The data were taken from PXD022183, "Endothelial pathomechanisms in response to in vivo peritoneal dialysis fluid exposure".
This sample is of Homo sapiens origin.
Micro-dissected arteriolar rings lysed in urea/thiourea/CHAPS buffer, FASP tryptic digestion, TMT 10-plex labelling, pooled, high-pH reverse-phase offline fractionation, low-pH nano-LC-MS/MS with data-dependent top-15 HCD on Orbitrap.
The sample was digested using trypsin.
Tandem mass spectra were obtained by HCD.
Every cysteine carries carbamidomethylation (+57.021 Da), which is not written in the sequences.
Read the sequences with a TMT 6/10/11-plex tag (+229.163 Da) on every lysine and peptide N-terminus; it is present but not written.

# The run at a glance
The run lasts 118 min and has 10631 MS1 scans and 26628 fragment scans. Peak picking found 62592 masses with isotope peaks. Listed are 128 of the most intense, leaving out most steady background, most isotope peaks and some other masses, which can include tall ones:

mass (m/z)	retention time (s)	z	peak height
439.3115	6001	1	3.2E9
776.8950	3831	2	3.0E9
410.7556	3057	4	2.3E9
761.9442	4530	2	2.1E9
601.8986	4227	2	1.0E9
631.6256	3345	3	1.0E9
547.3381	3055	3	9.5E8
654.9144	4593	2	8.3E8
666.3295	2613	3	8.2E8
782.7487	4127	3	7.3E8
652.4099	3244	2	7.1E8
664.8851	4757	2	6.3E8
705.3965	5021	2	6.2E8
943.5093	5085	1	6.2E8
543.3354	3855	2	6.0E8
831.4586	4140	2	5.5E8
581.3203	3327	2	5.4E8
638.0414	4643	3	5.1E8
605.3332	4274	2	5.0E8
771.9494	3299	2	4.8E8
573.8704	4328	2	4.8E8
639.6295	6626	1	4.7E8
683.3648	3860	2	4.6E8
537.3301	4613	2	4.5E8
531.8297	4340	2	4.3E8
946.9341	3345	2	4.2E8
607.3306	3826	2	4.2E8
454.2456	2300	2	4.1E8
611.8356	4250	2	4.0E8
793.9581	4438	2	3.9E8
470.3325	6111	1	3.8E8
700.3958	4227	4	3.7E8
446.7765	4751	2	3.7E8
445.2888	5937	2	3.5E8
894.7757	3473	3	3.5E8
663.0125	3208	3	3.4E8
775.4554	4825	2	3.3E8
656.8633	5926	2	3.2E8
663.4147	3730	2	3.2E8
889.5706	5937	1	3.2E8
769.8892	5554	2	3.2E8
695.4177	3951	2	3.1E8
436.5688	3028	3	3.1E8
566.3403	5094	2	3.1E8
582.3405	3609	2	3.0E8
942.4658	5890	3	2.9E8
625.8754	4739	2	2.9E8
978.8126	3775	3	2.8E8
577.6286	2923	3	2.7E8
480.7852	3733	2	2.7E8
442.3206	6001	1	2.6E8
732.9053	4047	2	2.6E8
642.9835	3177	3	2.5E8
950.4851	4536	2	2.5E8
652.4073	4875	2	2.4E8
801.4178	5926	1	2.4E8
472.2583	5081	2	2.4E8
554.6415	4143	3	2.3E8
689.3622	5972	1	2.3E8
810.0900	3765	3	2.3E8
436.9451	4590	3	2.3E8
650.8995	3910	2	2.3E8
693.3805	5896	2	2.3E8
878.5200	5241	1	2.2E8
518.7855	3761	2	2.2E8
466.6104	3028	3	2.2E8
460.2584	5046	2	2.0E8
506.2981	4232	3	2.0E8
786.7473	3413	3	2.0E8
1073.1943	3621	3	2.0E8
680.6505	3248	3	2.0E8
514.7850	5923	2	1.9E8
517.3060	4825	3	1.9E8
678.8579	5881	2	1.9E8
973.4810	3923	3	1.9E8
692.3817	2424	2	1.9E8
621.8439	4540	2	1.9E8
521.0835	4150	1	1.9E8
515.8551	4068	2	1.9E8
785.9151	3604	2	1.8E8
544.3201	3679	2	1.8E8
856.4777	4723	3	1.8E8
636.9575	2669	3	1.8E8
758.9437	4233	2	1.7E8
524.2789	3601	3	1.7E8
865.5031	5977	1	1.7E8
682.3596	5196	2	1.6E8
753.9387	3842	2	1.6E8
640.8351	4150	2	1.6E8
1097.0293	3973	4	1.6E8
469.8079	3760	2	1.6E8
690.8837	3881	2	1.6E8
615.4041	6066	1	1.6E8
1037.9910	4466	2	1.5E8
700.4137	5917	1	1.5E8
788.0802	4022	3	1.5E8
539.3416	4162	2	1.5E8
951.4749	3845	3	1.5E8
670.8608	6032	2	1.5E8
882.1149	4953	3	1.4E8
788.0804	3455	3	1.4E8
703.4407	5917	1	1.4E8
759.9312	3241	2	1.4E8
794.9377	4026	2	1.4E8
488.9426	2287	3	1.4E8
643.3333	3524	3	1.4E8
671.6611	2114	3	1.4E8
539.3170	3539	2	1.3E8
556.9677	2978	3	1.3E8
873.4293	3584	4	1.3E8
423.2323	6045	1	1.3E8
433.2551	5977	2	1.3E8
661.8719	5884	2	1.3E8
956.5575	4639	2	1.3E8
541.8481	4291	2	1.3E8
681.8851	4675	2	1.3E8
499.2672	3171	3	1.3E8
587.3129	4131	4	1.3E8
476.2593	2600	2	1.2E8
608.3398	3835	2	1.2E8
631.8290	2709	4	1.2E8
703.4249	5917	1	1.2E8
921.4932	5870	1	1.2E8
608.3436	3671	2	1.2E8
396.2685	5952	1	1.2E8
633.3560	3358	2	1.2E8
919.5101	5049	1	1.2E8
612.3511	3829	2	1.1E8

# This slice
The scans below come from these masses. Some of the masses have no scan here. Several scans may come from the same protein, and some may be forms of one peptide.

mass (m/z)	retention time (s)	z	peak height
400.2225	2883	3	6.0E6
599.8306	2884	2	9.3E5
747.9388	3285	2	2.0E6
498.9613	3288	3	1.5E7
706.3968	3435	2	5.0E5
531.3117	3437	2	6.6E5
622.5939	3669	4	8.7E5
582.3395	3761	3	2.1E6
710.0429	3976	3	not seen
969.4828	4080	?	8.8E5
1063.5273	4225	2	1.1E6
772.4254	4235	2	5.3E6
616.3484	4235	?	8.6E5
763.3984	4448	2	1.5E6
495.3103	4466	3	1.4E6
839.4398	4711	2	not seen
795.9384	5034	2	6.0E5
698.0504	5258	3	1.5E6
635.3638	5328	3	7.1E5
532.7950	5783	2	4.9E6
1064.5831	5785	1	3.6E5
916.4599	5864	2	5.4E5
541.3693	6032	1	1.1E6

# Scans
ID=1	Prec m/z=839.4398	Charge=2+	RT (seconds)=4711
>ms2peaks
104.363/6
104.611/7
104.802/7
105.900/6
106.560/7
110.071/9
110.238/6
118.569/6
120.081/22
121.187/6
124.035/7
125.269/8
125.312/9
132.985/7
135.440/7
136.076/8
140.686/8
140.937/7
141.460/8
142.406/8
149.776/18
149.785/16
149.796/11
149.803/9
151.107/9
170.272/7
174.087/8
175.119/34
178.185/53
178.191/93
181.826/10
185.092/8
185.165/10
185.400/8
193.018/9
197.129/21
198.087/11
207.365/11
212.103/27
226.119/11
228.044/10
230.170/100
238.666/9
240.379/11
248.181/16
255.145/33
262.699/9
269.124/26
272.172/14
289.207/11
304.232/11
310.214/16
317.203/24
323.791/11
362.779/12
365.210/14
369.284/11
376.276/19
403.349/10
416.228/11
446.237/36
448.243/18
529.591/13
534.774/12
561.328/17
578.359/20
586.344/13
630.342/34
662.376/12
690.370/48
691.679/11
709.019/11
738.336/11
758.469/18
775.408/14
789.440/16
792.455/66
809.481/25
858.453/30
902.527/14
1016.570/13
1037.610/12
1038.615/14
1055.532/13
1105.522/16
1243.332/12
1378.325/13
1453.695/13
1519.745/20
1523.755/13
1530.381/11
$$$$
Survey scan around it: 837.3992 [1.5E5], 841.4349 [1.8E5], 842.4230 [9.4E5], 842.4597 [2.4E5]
Likeliest peptide: SMIEVLNTDSSPR (confidence 99%)
From: Tetratricopeptide repeat protein 13 (TTC13, Q8NBP0)
Interpreted peaks: 230.170: cleaved tag, 690.370: b4, 446.237: y4, 175.119: y1, 255.145: y2-17, 317.203: b1, 448.243: b2, 561.328: b3, 789.440: b5, 902.527: b6, 272.172: y2, 1016.570: b7, 662.376: a4, 289.207: a1

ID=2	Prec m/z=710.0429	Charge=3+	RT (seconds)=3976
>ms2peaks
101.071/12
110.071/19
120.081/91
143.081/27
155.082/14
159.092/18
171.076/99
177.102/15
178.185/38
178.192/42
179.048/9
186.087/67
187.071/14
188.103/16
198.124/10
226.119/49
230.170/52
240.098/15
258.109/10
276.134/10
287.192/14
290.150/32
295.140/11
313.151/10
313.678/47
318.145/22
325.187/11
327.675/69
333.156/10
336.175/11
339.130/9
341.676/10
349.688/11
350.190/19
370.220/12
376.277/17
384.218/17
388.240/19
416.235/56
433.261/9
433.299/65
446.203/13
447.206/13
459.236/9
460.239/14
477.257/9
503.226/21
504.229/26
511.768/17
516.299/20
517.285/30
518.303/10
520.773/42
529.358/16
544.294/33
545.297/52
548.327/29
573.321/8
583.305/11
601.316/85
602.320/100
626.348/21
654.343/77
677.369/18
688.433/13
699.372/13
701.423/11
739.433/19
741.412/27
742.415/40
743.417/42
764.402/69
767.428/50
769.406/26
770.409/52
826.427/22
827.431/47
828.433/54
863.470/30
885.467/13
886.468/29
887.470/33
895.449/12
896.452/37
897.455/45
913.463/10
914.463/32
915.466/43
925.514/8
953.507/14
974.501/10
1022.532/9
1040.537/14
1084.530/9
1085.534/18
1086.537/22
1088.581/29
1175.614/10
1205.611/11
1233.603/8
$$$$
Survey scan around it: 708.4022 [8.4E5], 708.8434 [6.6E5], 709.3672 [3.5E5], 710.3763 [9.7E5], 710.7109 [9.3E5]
Likeliest peptide: GETHLWSPQVSEDGK (confidence 99%)
From: Isoform 2 of PDZ and LIM domain protein 3 (PDLIM3, Q53GG5-2) (or a close relative)
Interpreted peaks: 654.343: b4, 764.402: y5, 327.675: b4^2+, 433.299: y2, 416.235: b2, 230.170: cleaved tag, 767.428: b5, 520.773: b7^2+, 863.470: y6, 517.285: b3, 1088.581: y8, 548.327: y3, 626.348: a4, 388.240: a2, 110.071: immonium H, 739.433: a5, 159.092: immonium W, 677.369: y4, 384.218: b5^2+, 511.768: b7-18^2+, 376.277: y1, 287.192: b1, 1040.537: b7, 953.507: b6, 101.071: immonium Q, 325.187: internal PQV, 295.140: internal SPQ-18, 313.151: internal SPQ, 974.501: y7-17, 1175.614: y9, 1022.532: b7-18, 477.257: b6^2+, 925.514: a6

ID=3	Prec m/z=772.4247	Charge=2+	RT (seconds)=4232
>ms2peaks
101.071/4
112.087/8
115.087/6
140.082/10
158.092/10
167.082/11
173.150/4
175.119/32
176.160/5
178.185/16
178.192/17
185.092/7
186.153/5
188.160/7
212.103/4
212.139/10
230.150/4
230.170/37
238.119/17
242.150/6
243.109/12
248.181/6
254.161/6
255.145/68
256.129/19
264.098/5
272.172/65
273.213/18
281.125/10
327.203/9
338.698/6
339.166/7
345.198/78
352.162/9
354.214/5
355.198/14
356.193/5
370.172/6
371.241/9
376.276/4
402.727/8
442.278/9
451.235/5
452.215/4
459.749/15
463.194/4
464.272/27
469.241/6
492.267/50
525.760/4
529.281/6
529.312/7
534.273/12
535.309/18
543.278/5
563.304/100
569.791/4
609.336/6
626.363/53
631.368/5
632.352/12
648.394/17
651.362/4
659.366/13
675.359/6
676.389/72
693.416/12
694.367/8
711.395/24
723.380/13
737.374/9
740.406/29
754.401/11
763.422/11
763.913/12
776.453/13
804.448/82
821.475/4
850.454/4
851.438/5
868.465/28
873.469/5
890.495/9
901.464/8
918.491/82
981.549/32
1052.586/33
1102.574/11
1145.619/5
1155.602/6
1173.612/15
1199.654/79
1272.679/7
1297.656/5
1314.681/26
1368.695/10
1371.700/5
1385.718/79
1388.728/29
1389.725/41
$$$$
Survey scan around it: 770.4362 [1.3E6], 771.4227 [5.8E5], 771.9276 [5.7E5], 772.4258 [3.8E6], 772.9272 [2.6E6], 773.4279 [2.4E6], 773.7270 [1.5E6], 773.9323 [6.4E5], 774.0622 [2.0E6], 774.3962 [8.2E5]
Likeliest peptide: DFALQNPSAVPR (confidence 99%)
From: Insulin-like growth factor-binding protein complex acid labile subunit (IGFALS, P35858)
Interpreted peaks: 563.304: b3, 804.448: b5, 918.491: b6, 1199.654: y11, 345.198: b1, 676.389: b4, 255.145: y2-17, 272.172: y2, 626.363: y6, 492.267: b2, 230.170: cleaved tag, 1052.586: y10, 981.549: y9, 175.119: y1, 740.406: y7, 868.465: y8, 464.272: a2, 256.129: internal PSA, 535.309: a3, 648.394: a4, 238.119: internal PSA-18, 1173.612: b9, 355.198: internal PSAV, 776.453: a5, 723.380: y7-17, 243.109: internal QN, 763.913: precursor-17^2+, 763.422: precursor-18^2+, 1102.574: b8, 167.082: internal PS-18, 158.092: y1-17, 890.495: a6, 371.241: y3, 442.278: y4, 901.464: b6-17, 112.087: immonium R-17, 1272.679: b10, 185.092: internal PS, 529.312: y5, 609.336: y6-17, 370.172: internal NPSA, 1155.602: b9-18, 242.150: internal LQ, 254.161: y2-18, 851.438: y8-17, 354.214: y3-17, 1145.619: a9, 356.193: internal LQN, 212.103: internal NP, 850.454: y8-18, 101.071: immonium Q

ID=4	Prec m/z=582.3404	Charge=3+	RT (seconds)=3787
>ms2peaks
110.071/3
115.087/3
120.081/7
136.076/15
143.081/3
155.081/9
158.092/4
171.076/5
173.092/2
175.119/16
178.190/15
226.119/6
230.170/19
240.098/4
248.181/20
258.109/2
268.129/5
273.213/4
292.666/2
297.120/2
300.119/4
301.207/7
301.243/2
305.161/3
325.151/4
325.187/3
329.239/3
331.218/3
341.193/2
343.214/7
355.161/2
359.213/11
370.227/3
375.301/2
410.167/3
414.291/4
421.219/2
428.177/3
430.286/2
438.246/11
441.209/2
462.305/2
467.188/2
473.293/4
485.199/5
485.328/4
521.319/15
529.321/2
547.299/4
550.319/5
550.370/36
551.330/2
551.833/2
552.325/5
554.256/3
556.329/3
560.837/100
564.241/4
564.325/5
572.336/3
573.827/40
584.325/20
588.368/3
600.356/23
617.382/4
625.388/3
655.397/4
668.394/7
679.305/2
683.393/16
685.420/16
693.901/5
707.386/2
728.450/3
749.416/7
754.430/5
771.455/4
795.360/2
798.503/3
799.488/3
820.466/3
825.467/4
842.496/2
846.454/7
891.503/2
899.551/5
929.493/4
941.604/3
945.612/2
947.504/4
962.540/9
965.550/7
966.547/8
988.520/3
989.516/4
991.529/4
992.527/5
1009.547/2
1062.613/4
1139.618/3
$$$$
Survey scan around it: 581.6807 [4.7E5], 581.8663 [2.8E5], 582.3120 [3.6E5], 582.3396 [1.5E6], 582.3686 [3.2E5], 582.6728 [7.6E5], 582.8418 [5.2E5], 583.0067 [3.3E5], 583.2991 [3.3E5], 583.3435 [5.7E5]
Likeliest peptide: no peptide assigned

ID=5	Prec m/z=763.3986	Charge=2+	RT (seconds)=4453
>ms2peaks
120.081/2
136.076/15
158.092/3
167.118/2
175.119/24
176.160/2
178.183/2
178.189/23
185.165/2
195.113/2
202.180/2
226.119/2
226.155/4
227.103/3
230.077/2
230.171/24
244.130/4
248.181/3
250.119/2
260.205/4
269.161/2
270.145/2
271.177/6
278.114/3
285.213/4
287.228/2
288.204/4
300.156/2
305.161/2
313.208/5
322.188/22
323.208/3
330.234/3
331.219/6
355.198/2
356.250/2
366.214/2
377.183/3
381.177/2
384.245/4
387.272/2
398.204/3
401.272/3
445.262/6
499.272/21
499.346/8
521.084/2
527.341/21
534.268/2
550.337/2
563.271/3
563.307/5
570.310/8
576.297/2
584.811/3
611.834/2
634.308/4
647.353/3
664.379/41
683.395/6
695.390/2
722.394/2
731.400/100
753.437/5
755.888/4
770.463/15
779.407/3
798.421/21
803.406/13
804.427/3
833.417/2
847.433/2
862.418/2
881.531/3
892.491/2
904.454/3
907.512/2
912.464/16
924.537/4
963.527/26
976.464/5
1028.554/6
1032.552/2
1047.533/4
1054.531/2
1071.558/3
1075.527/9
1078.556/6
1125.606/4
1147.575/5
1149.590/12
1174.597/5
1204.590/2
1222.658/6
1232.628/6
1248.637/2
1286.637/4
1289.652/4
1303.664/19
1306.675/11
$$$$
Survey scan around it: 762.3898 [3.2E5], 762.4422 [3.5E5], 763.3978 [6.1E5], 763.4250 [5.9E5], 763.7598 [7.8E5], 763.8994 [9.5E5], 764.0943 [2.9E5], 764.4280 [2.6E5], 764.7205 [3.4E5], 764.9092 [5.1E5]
Likeliest peptide: M[+15.9949]ADALDNYVIR (confidence 99%)
From: Propionyl-CoA carboxylase alpha chain, mitochondrial (PCCA, P05165)
Interpreted peaks: 731.400: precursor-64^2+, 664.379: y5, 963.527: y8, 175.119: y1, 230.171: cleaved tag, 798.421: b6-64, 499.272: b3-64, 912.464: b7-64, 136.076: immonium Y, 1149.590: y10, 1075.527: b8-64, 570.310: b4-64, 683.395: b5-64, 271.177: y2-17, 1078.556: y9, 976.464: b7, 1174.597: b9-64, 634.308: b4, 384.245: b2-64, 288.204: y2, 377.183: internal NYV, 647.353: y5-17, 779.407: y6, 563.271: b3, 158.092: y1-17, 862.418: b6, 550.337: y4, 892.491: y7, 300.156: internal DAL, 387.272: y3

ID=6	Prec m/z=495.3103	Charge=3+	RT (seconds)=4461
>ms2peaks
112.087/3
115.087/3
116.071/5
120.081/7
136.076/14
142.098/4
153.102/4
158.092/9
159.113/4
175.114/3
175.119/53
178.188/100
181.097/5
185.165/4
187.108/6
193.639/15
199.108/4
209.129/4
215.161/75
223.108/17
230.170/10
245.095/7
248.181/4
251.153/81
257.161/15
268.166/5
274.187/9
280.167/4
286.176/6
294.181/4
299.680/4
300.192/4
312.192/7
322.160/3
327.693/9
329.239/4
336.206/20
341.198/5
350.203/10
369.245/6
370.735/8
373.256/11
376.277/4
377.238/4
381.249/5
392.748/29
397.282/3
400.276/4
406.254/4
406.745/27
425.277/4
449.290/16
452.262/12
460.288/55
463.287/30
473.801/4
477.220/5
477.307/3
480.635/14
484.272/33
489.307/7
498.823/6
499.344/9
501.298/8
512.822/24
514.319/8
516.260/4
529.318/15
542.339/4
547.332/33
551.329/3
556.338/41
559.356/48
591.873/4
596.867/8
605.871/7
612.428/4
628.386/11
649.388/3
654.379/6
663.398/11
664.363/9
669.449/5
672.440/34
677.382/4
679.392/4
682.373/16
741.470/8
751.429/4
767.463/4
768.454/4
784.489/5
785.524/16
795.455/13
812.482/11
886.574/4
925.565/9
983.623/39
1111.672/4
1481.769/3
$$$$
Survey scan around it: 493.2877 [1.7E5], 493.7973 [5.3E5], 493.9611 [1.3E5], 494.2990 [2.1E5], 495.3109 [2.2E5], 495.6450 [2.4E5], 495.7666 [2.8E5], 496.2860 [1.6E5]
Likeliest peptide: RDPTLLVSVVR (confidence 99%)
From: Exocyst complex component 3 (EXOC3, O60645)
Interpreted peaks: 251.153: b2^2+, 460.288: y4, 175.119: y1, 559.356: y5, 556.338: b8^2+, 983.623: y9, 672.440: y6, 484.272: b2-17, 547.332: b8-18^2+, 463.287: b6^2+, 406.745: b5^2+, 512.822: b7^2+, 785.524: y7, 682.373: b4-17, 193.639: b1^2+, 257.161: y2-17, 795.455: b5-17, 812.482: b5, 373.256: y3, 230.170: cleaved tag, 350.203: b4^2+, 158.092: y1-17, 274.187: y2, 925.565: b6, 501.298: b2, 596.867: b9-18^2+, 312.192: internal PTL, 605.871: b9^2+, 489.307: precursor-18^3+, 187.108: internal VS, 286.176: internal VSV, 181.097: internal PT-18, 784.489: a5, 268.166: internal VSV-18, 341.198: b4-18^2+, 425.277: internal PTLL, 199.108: internal PT, 886.574: y8, 159.113: internal VS-28, 294.181: internal PTL-18, 299.680: b3^2+, 300.192: internal LVS, 1111.672: b8, 112.087: immonium R-17

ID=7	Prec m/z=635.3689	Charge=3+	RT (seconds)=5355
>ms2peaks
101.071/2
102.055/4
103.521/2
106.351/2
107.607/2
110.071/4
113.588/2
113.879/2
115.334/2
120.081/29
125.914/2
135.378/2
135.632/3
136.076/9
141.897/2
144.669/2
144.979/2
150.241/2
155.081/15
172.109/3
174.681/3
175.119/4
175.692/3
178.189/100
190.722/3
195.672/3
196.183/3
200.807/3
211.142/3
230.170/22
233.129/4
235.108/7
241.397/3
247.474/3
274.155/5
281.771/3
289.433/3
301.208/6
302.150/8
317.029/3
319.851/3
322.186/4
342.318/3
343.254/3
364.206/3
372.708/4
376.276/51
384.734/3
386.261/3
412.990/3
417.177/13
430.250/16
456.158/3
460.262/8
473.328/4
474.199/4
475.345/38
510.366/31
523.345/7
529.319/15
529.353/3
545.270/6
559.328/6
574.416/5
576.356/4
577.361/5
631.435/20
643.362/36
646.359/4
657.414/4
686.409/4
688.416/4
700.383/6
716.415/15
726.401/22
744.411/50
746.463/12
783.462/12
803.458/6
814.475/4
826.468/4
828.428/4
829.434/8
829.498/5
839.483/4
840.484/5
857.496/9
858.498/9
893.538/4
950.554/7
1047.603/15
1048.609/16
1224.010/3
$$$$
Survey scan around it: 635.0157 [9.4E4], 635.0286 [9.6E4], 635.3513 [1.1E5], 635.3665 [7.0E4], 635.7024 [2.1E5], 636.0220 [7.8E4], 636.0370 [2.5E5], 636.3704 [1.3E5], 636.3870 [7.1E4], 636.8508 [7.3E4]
Likeliest peptide: AEVNTIPGFDGVVK (confidence 99%)
From: Propionyl-CoA carboxylase alpha chain, mitochondrial (PCCA, P05165)
Interpreted peaks: 376.276: y1, 744.411: b5, 475.345: y2, 643.362: b4, 120.081: immonium F, 230.170: cleaved tag, 726.401: b5-18, 631.435: y4, 1048.609: y8 isotope, 430.250: b2, 155.081: internal PG, 716.415: a5, 529.319: b3, 1047.603: y8, 417.177: internal PGFD, 746.463: y5, 858.498: b6 isotope, 857.496: b6, 302.150: internal PGF, 950.554: y7, 301.208: b1, 574.416: y3, 829.498: a6, 839.483: b6-18, 102.055: immonium E, 893.538: y6, 474.199: internal PGFDG, 211.142: internal IP

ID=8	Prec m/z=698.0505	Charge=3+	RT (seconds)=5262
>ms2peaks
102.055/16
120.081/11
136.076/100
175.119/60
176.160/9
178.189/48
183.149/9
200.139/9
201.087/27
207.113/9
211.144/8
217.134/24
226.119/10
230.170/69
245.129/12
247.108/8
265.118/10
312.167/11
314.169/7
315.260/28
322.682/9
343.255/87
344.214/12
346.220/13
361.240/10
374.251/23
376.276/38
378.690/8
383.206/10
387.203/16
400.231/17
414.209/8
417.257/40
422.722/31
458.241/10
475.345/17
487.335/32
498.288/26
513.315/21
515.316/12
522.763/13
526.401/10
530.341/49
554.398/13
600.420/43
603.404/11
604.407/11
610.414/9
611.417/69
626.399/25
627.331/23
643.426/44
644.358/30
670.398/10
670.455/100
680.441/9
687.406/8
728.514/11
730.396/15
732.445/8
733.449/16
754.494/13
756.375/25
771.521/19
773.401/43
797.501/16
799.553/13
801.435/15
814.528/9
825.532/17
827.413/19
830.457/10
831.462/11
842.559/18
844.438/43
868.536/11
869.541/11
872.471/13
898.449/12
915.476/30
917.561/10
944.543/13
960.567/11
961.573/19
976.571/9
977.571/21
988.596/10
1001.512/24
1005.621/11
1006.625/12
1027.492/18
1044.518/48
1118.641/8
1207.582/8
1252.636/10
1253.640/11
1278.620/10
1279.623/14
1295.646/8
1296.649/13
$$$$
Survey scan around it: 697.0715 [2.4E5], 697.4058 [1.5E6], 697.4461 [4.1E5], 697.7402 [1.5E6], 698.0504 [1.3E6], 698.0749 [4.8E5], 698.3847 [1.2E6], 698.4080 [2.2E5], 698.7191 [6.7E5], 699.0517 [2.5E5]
Likeliest peptide: unassigned

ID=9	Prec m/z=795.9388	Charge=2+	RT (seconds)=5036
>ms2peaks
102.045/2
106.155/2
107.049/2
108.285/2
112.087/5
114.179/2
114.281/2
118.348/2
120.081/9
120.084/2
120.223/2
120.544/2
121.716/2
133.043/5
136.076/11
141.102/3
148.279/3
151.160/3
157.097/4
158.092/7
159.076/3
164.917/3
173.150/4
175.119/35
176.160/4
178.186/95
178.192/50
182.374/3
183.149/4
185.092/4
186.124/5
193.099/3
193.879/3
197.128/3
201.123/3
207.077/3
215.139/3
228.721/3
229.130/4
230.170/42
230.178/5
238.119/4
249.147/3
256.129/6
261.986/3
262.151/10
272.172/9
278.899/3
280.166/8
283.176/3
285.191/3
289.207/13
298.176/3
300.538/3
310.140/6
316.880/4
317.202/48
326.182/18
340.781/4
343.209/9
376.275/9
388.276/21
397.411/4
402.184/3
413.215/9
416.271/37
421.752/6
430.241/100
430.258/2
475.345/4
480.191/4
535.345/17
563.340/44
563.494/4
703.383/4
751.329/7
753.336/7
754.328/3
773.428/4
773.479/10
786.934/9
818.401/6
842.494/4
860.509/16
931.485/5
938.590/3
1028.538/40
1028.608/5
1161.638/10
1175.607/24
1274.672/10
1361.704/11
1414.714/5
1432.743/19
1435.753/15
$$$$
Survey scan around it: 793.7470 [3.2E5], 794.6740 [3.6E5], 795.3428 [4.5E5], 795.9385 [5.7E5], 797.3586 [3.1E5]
Likeliest peptide: SVFPLSVSDSPAR (confidence 99%)
From: Protein unc-13 homolog D (UNC13D, Q70J99)
Interpreted peaks: 430.241: y4, 317.202: b1, 563.340: b3, 230.170: cleaved tag, 1028.538: y10, 416.271: b2, 175.119: y1, 1175.607: y11, 388.276: a2, 326.182: y3-17, 535.345: a3, 860.509: b6, 289.207: a1, 1274.672: y12, 773.479: b5, 1161.638: b9, 413.215: y4-17, 343.209: y3, 786.934: precursor-18^2+, 120.081: immonium F, 280.166: internal PLS-18, 158.092: y1-17, 818.401: y8, 256.129: internal SPA, 931.485: y9, 112.087: immonium R-17, 1028.608: b8-18, 229.130: y2-17, 185.092: internal SP, 157.097: internal SP-28, 238.119: internal SPA-18, 842.494: b6-18, 298.176: internal PLS, 201.123: internal LS

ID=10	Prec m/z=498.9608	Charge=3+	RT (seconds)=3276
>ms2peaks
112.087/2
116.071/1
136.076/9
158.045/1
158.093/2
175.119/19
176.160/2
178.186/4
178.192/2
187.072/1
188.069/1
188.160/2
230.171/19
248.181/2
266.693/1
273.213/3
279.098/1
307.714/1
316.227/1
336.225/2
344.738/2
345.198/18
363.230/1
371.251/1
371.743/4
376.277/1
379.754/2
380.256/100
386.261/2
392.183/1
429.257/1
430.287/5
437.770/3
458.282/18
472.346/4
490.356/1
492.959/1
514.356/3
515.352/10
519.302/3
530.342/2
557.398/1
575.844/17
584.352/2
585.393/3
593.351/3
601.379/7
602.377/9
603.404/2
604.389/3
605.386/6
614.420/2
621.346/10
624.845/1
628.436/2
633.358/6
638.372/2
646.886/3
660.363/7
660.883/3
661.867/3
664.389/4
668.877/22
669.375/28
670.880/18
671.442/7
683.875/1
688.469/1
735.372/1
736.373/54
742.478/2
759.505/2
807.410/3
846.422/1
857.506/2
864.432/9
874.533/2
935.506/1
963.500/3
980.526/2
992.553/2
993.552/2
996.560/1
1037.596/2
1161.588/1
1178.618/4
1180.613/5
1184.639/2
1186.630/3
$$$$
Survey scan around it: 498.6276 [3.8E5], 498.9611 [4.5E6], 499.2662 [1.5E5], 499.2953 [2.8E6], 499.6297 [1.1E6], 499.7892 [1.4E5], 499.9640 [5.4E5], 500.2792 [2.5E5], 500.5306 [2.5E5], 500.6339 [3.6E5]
Likeliest peptide: DLYDAGVKR (confidence 99%)
From: Annexin A2 (ANXA2, P07355) (or a close relative)
Interpreted peaks: 380.256: y5^2+, 736.373: b4, 175.119: y1, 230.171: cleaved tag, 345.198: b1, 458.282: b2, 575.844: y8^2+, 621.346: b3, 515.352: y2-17, 864.432: b6, 136.076: immonium Y, 671.442: y4-17, 430.287: a2, 371.743: y5-17^2+, 807.410: b5, 519.302: y7^2+, 660.883: b8^2+, 593.351: a3, 437.770: y6^2+, 514.356: internal GVK, 963.500: b7, 585.393: internal AGVK, 158.093: y1-17, 874.533: y6, 742.478: y5-17, 614.420: y3-17, 759.505: y5, 336.225: y4-17^2+, 112.087: immonium R-17, 344.738: y4^2+, 857.506: y6-17, 1037.596: y7, 429.257: y6-17^2+, 279.098: internal YD, 688.469: y4, 266.693: y2^2+, 187.072: internal DA, 392.183: internal LYD, 316.227: y3^2+, 935.506: a7, 307.714: y3-17^2+, 846.422: b6-18, 492.959: precursor-18^3+

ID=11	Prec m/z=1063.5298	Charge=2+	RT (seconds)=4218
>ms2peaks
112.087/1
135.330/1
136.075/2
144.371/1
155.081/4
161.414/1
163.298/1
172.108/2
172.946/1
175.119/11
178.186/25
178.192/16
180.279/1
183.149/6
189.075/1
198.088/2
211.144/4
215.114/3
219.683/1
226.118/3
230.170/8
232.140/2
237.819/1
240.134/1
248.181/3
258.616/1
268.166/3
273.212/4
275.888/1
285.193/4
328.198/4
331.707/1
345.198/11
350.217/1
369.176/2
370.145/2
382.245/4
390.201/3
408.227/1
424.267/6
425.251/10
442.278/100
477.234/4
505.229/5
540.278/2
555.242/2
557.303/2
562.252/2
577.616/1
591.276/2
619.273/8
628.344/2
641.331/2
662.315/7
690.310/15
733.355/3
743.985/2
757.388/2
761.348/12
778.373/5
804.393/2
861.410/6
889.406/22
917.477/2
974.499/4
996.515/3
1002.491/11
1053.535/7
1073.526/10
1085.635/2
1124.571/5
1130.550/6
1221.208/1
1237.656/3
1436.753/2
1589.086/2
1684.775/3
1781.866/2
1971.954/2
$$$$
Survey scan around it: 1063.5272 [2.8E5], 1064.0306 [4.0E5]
Likeliest peptide: DCGGAAQLAGPAAEADPLGR (confidence 99%)
From: E3 ubiquitin-protein ligase RNF114 (RNF114, Q9Y508)
Interpreted peaks: 442.278: y4, 889.406: b7, 690.310: b5, 761.348: b6, 1002.491: b8, 345.198: b1, 175.119: y1, 1073.526: b9, 425.251: y4-17, 619.273: b4, 230.170: cleaved tag, 662.315: a5, 1053.535: y11, 861.410: a7, 1130.550: b10, 183.149: internal PL-28, 424.267: y4-18, 505.229: b2, 1124.571: y12, 328.198: y3-17, 477.234: a2, 211.144: internal PL, 974.499: a8, 155.081: internal GP, 268.166: internal PLG, 733.355: a6, 1684.775: b16, 996.515: y10, 215.114: y2-17, 1237.656: y13, 226.118: internal AGP, 369.176: internal PAAE, 540.278: y5-17, 628.344: y6, 1436.753: y15, 757.388: y7, 562.252: b3, 232.140: y2, 555.242: internal PAAEAD, 591.276: a4, 557.303: y5, 240.134: internal PAA, 112.087: immonium R-17

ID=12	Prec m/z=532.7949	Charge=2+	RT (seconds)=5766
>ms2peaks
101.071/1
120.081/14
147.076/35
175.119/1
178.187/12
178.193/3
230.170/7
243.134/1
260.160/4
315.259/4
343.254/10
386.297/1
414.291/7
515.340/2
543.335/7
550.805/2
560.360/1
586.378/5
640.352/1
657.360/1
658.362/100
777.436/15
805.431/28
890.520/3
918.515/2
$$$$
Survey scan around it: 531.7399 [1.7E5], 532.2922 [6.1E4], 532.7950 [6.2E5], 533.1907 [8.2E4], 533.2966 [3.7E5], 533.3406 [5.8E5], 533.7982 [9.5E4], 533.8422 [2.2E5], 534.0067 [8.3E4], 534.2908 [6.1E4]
Likeliest peptide: LAEDFLQ (confidence 99%)
From: Serine hydrolase BPHL (BPHL, Q86WA6)
Interpreted peaks: 658.362: b4, 147.076: y1, 805.431: b5, 777.436: a5, 120.081: immonium F, 343.254: b1, 543.335: b3, 230.170: cleaved tag, 414.291: b2, 260.160: y2, 315.259: a1, 890.520: a6, 515.340: a3, 918.515: b6, 101.071: immonium Q, 640.352: b4-18, 243.134: y2-17, 386.297: a2

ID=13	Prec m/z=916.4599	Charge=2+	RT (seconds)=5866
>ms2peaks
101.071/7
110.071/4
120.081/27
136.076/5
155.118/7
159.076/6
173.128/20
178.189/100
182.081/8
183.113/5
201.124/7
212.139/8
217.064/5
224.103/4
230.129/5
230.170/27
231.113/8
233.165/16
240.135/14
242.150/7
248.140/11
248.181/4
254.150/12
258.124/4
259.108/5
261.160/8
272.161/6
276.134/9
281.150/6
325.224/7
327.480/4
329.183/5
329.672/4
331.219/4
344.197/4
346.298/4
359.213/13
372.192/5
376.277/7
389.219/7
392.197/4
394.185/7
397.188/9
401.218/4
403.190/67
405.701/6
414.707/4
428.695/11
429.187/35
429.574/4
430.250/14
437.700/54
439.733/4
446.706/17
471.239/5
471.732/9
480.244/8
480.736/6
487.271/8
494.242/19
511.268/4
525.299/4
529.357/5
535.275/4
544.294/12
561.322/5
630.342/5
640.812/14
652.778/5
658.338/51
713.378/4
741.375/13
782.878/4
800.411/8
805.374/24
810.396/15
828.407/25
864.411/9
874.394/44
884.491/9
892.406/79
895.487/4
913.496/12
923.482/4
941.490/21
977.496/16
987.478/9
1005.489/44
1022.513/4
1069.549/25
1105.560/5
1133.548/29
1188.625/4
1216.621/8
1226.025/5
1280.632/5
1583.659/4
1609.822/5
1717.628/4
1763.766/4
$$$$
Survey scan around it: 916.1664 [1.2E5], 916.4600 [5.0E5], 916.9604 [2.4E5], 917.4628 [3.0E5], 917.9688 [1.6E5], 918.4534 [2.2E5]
Likeliest peptide: EAGGNM[+15.9949]SIQFLGTVY (confidence 99%)
From: Propionyl-CoA carboxylase alpha chain, mitochondrial (PCCA, P05165)
Interpreted peaks: 892.406: b7, 658.338: b5, 1005.489: b8, 874.394: b7-18, 1133.548: b9, 120.081: immonium F, 230.170: cleaved tag, 1069.549: b9-64, 828.407: b7-64, 805.374: b6, 941.490: b8-64, 977.496: a8, 430.250: b2, 359.213: b1, 741.375: b6-64, 254.150: internal LGT-18, 544.294: b4, 987.478: b8-18, 864.411: a7, 182.081: y1, 487.271: b3, 1216.621: b10-64, 101.071: immonium Q, 389.219: internal IQF, 281.150: y2, 272.161: internal LGT, 1105.560: a9, 136.076: immonium Y, 630.342: a5, 329.183: internal SIQ, 923.482: y8-17, 331.219: a1

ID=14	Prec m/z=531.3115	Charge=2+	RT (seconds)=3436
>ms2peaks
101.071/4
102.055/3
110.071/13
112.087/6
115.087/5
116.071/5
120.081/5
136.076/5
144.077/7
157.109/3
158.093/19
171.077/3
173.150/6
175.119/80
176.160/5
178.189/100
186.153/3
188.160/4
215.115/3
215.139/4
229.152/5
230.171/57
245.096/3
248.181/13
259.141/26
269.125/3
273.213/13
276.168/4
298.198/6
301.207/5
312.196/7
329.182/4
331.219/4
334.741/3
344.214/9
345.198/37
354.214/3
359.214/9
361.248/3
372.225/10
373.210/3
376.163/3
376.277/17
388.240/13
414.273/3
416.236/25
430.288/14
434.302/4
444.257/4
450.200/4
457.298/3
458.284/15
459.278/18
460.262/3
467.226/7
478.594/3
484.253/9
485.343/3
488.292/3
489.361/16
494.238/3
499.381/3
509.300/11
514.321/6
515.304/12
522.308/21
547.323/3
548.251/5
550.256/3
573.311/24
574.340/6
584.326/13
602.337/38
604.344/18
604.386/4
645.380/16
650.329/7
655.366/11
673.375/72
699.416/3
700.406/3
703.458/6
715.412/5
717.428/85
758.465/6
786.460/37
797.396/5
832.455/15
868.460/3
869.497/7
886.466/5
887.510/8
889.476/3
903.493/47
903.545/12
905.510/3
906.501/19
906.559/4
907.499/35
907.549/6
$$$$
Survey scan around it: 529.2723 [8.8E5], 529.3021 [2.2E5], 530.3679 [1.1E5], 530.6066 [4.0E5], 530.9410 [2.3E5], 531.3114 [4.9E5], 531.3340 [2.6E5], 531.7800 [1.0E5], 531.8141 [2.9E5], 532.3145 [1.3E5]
Likeliest peptide: DIGSALTR (confidence 99%)
From: Protein MTSS 2 (MTSS2, Q765P7)
Interpreted peaks: 717.428: y7, 175.119: y1, 673.375: b5, 230.171: cleaved tag, 602.337: b4, 786.460: b6, 345.198: b1, 259.141: y2-17, 522.308: precursor-18^2+, 158.093: y1-17, 604.344: y6, 645.380: a5, 458.284: b2, 430.288: a2, 584.326: b4-18, 515.304: b3, 655.366: b5-18, 372.225: y3-17, 359.214: y7^2+, 887.510: b7, 869.497: b7-18, 112.087: immonium R-17, 758.465: a6, 574.340: a4, 276.168: y2, 215.139: internal LT, 329.182: internal IGSA, 700.406: y7-17, 373.210: internal SALT, 699.416: y7-18, 157.109: y1-18, 547.323: y5

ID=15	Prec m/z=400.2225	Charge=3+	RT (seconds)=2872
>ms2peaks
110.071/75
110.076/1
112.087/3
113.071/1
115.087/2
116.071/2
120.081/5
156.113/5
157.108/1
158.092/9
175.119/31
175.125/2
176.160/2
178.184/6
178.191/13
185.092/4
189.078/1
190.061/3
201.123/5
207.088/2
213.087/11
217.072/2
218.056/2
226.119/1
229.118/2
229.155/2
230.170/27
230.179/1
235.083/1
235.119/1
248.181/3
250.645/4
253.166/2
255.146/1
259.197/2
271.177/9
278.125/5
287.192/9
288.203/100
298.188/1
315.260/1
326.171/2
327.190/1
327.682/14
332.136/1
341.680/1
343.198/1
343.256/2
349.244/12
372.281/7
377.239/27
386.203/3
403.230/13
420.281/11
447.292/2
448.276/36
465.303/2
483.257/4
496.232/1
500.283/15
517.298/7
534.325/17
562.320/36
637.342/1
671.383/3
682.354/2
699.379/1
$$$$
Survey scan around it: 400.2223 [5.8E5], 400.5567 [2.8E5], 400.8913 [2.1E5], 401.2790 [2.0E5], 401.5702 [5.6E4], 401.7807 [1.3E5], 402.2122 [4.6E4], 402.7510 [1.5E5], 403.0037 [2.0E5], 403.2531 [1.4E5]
Likeliest peptide: FANHPDLR (confidence 99%)
From: NADH dehydrogenase [ubiquinone] iron-sulfur protein 3, mitochondrial (NDUFS3, O75489)
Interpreted peaks: 288.203: y2, 110.071: immonium H, 448.276: b2, 562.320: b3, 175.119: y1, 377.239: b1, 230.170: cleaved tag, 534.325: a3, 500.283: y4, 403.230: y3, 349.244: a1, 213.087: internal PD, 420.281: a2, 271.177: y2-17, 158.092: y1-17, 201.123: internal DL-28, 120.081: immonium F, 483.257: y4-17, 185.092: internal PD-28, 250.645: y4^2+, 386.203: y3-17, 112.087: immonium R-17, 671.383: a4, 682.354: b4-17, 229.118: internal DL, 326.171: internal PDL, 341.680: b4-17^2+, 157.108: y1-18, 637.342: y5, 699.379: b4, 235.119: internal HP

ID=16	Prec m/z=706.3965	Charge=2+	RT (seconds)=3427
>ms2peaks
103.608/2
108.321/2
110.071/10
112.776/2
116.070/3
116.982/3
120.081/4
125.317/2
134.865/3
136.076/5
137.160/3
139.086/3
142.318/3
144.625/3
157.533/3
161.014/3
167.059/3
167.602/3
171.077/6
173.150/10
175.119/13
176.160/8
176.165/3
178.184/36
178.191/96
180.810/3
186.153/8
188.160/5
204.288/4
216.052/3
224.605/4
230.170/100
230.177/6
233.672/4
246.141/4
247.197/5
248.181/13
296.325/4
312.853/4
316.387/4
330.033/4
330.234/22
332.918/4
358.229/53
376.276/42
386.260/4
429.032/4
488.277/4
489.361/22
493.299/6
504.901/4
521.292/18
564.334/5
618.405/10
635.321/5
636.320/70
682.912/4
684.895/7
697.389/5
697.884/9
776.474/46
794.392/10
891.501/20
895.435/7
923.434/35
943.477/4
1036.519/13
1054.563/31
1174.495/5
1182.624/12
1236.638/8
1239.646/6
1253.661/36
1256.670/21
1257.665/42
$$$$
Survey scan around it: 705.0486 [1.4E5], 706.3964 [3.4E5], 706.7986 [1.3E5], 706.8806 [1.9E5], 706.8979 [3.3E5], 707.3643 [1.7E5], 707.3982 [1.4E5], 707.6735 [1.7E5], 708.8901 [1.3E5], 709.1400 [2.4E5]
Likeliest peptide: QYDASELK (confidence 98%)
From: Annexin A2 (ANXA2, P07355) (or a close relative)
Interpreted peaks: 230.170: cleaved tag, 636.320: b3, 358.229: b1, 776.474: y5, 376.276: y1, 923.434: b6, 1054.563: y7, 489.361: y2, 330.234: a1, 891.501: y6, 521.292: b2, 1036.519: b7, 618.405: y3, 794.392: b5, 697.884: precursor-17^2+, 895.435: a6, 493.299: a2, 136.076: immonium Y, 697.389: precursor-18^2+

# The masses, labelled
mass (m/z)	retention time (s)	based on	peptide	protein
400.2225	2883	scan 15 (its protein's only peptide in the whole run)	FANHPDLR	NDUFS3 (rests on one peptide)
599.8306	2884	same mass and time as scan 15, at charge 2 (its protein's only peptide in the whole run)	FANHPDLR	NDUFS3 (rests on one peptide)
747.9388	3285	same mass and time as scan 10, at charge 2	DLYDAGVKR	ANXA2 (or a close relative)
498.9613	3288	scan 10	DLYDAGVKR	ANXA2 (or a close relative)
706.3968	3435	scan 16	QYDASELK	ANXA2 (or a close relative)
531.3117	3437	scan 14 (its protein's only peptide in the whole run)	DIGSALTR	MTSS2 (rests on one peptide)
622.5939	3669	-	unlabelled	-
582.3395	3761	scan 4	unlabelled	-
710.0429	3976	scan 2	GETHLWSPQVSEDGK	PDLIM3 (or a close relative)
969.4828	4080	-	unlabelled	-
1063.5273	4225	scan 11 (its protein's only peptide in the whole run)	DCGGAAQLAGPAAEADPLGR	RNF114 (rests on one peptide)
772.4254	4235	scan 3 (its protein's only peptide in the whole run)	DFALQNPSAVPR	IGFALS (rests on one peptide)
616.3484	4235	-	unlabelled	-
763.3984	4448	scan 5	M[+15.9949]ADALDNYVIR	PCCA
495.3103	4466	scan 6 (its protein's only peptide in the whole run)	RDPTLLVSVVR	EXOC3 (rests on one peptide)
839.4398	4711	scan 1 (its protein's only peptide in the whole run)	SMIEVLNTDSSPR	TTC13 (rests on one peptide)
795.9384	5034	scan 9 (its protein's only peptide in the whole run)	SVFPLSVSDSPAR	UNC13D (rests on one peptide)
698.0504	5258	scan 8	unlabelled	-
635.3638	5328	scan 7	AEVNTIPGFDGVVK	PCCA
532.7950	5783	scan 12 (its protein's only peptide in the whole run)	LAEDFLQ	BPHL (rests on one peptide)
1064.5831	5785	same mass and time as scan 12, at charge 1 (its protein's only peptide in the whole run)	LAEDFLQ	BPHL (rests on one peptide)
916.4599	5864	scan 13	EAGGNM[+15.9949]SIQFLGTVY	PCCA
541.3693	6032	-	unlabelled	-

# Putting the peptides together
- Scans 5, 7 and 13: 3 peptides of Propionyl-CoA carboxylase alpha chain, mitochondrial (PCCA, P05165). These scans cover residues 187-200, 466-476 and 620-634 of its 728 residues.
- Scans 10 and 16: 2 peptides of Annexin A2 (ANXA2, P07355). These scans cover residues 108-115 and 197-205 of its 339 residues. Each could also come from a close relative.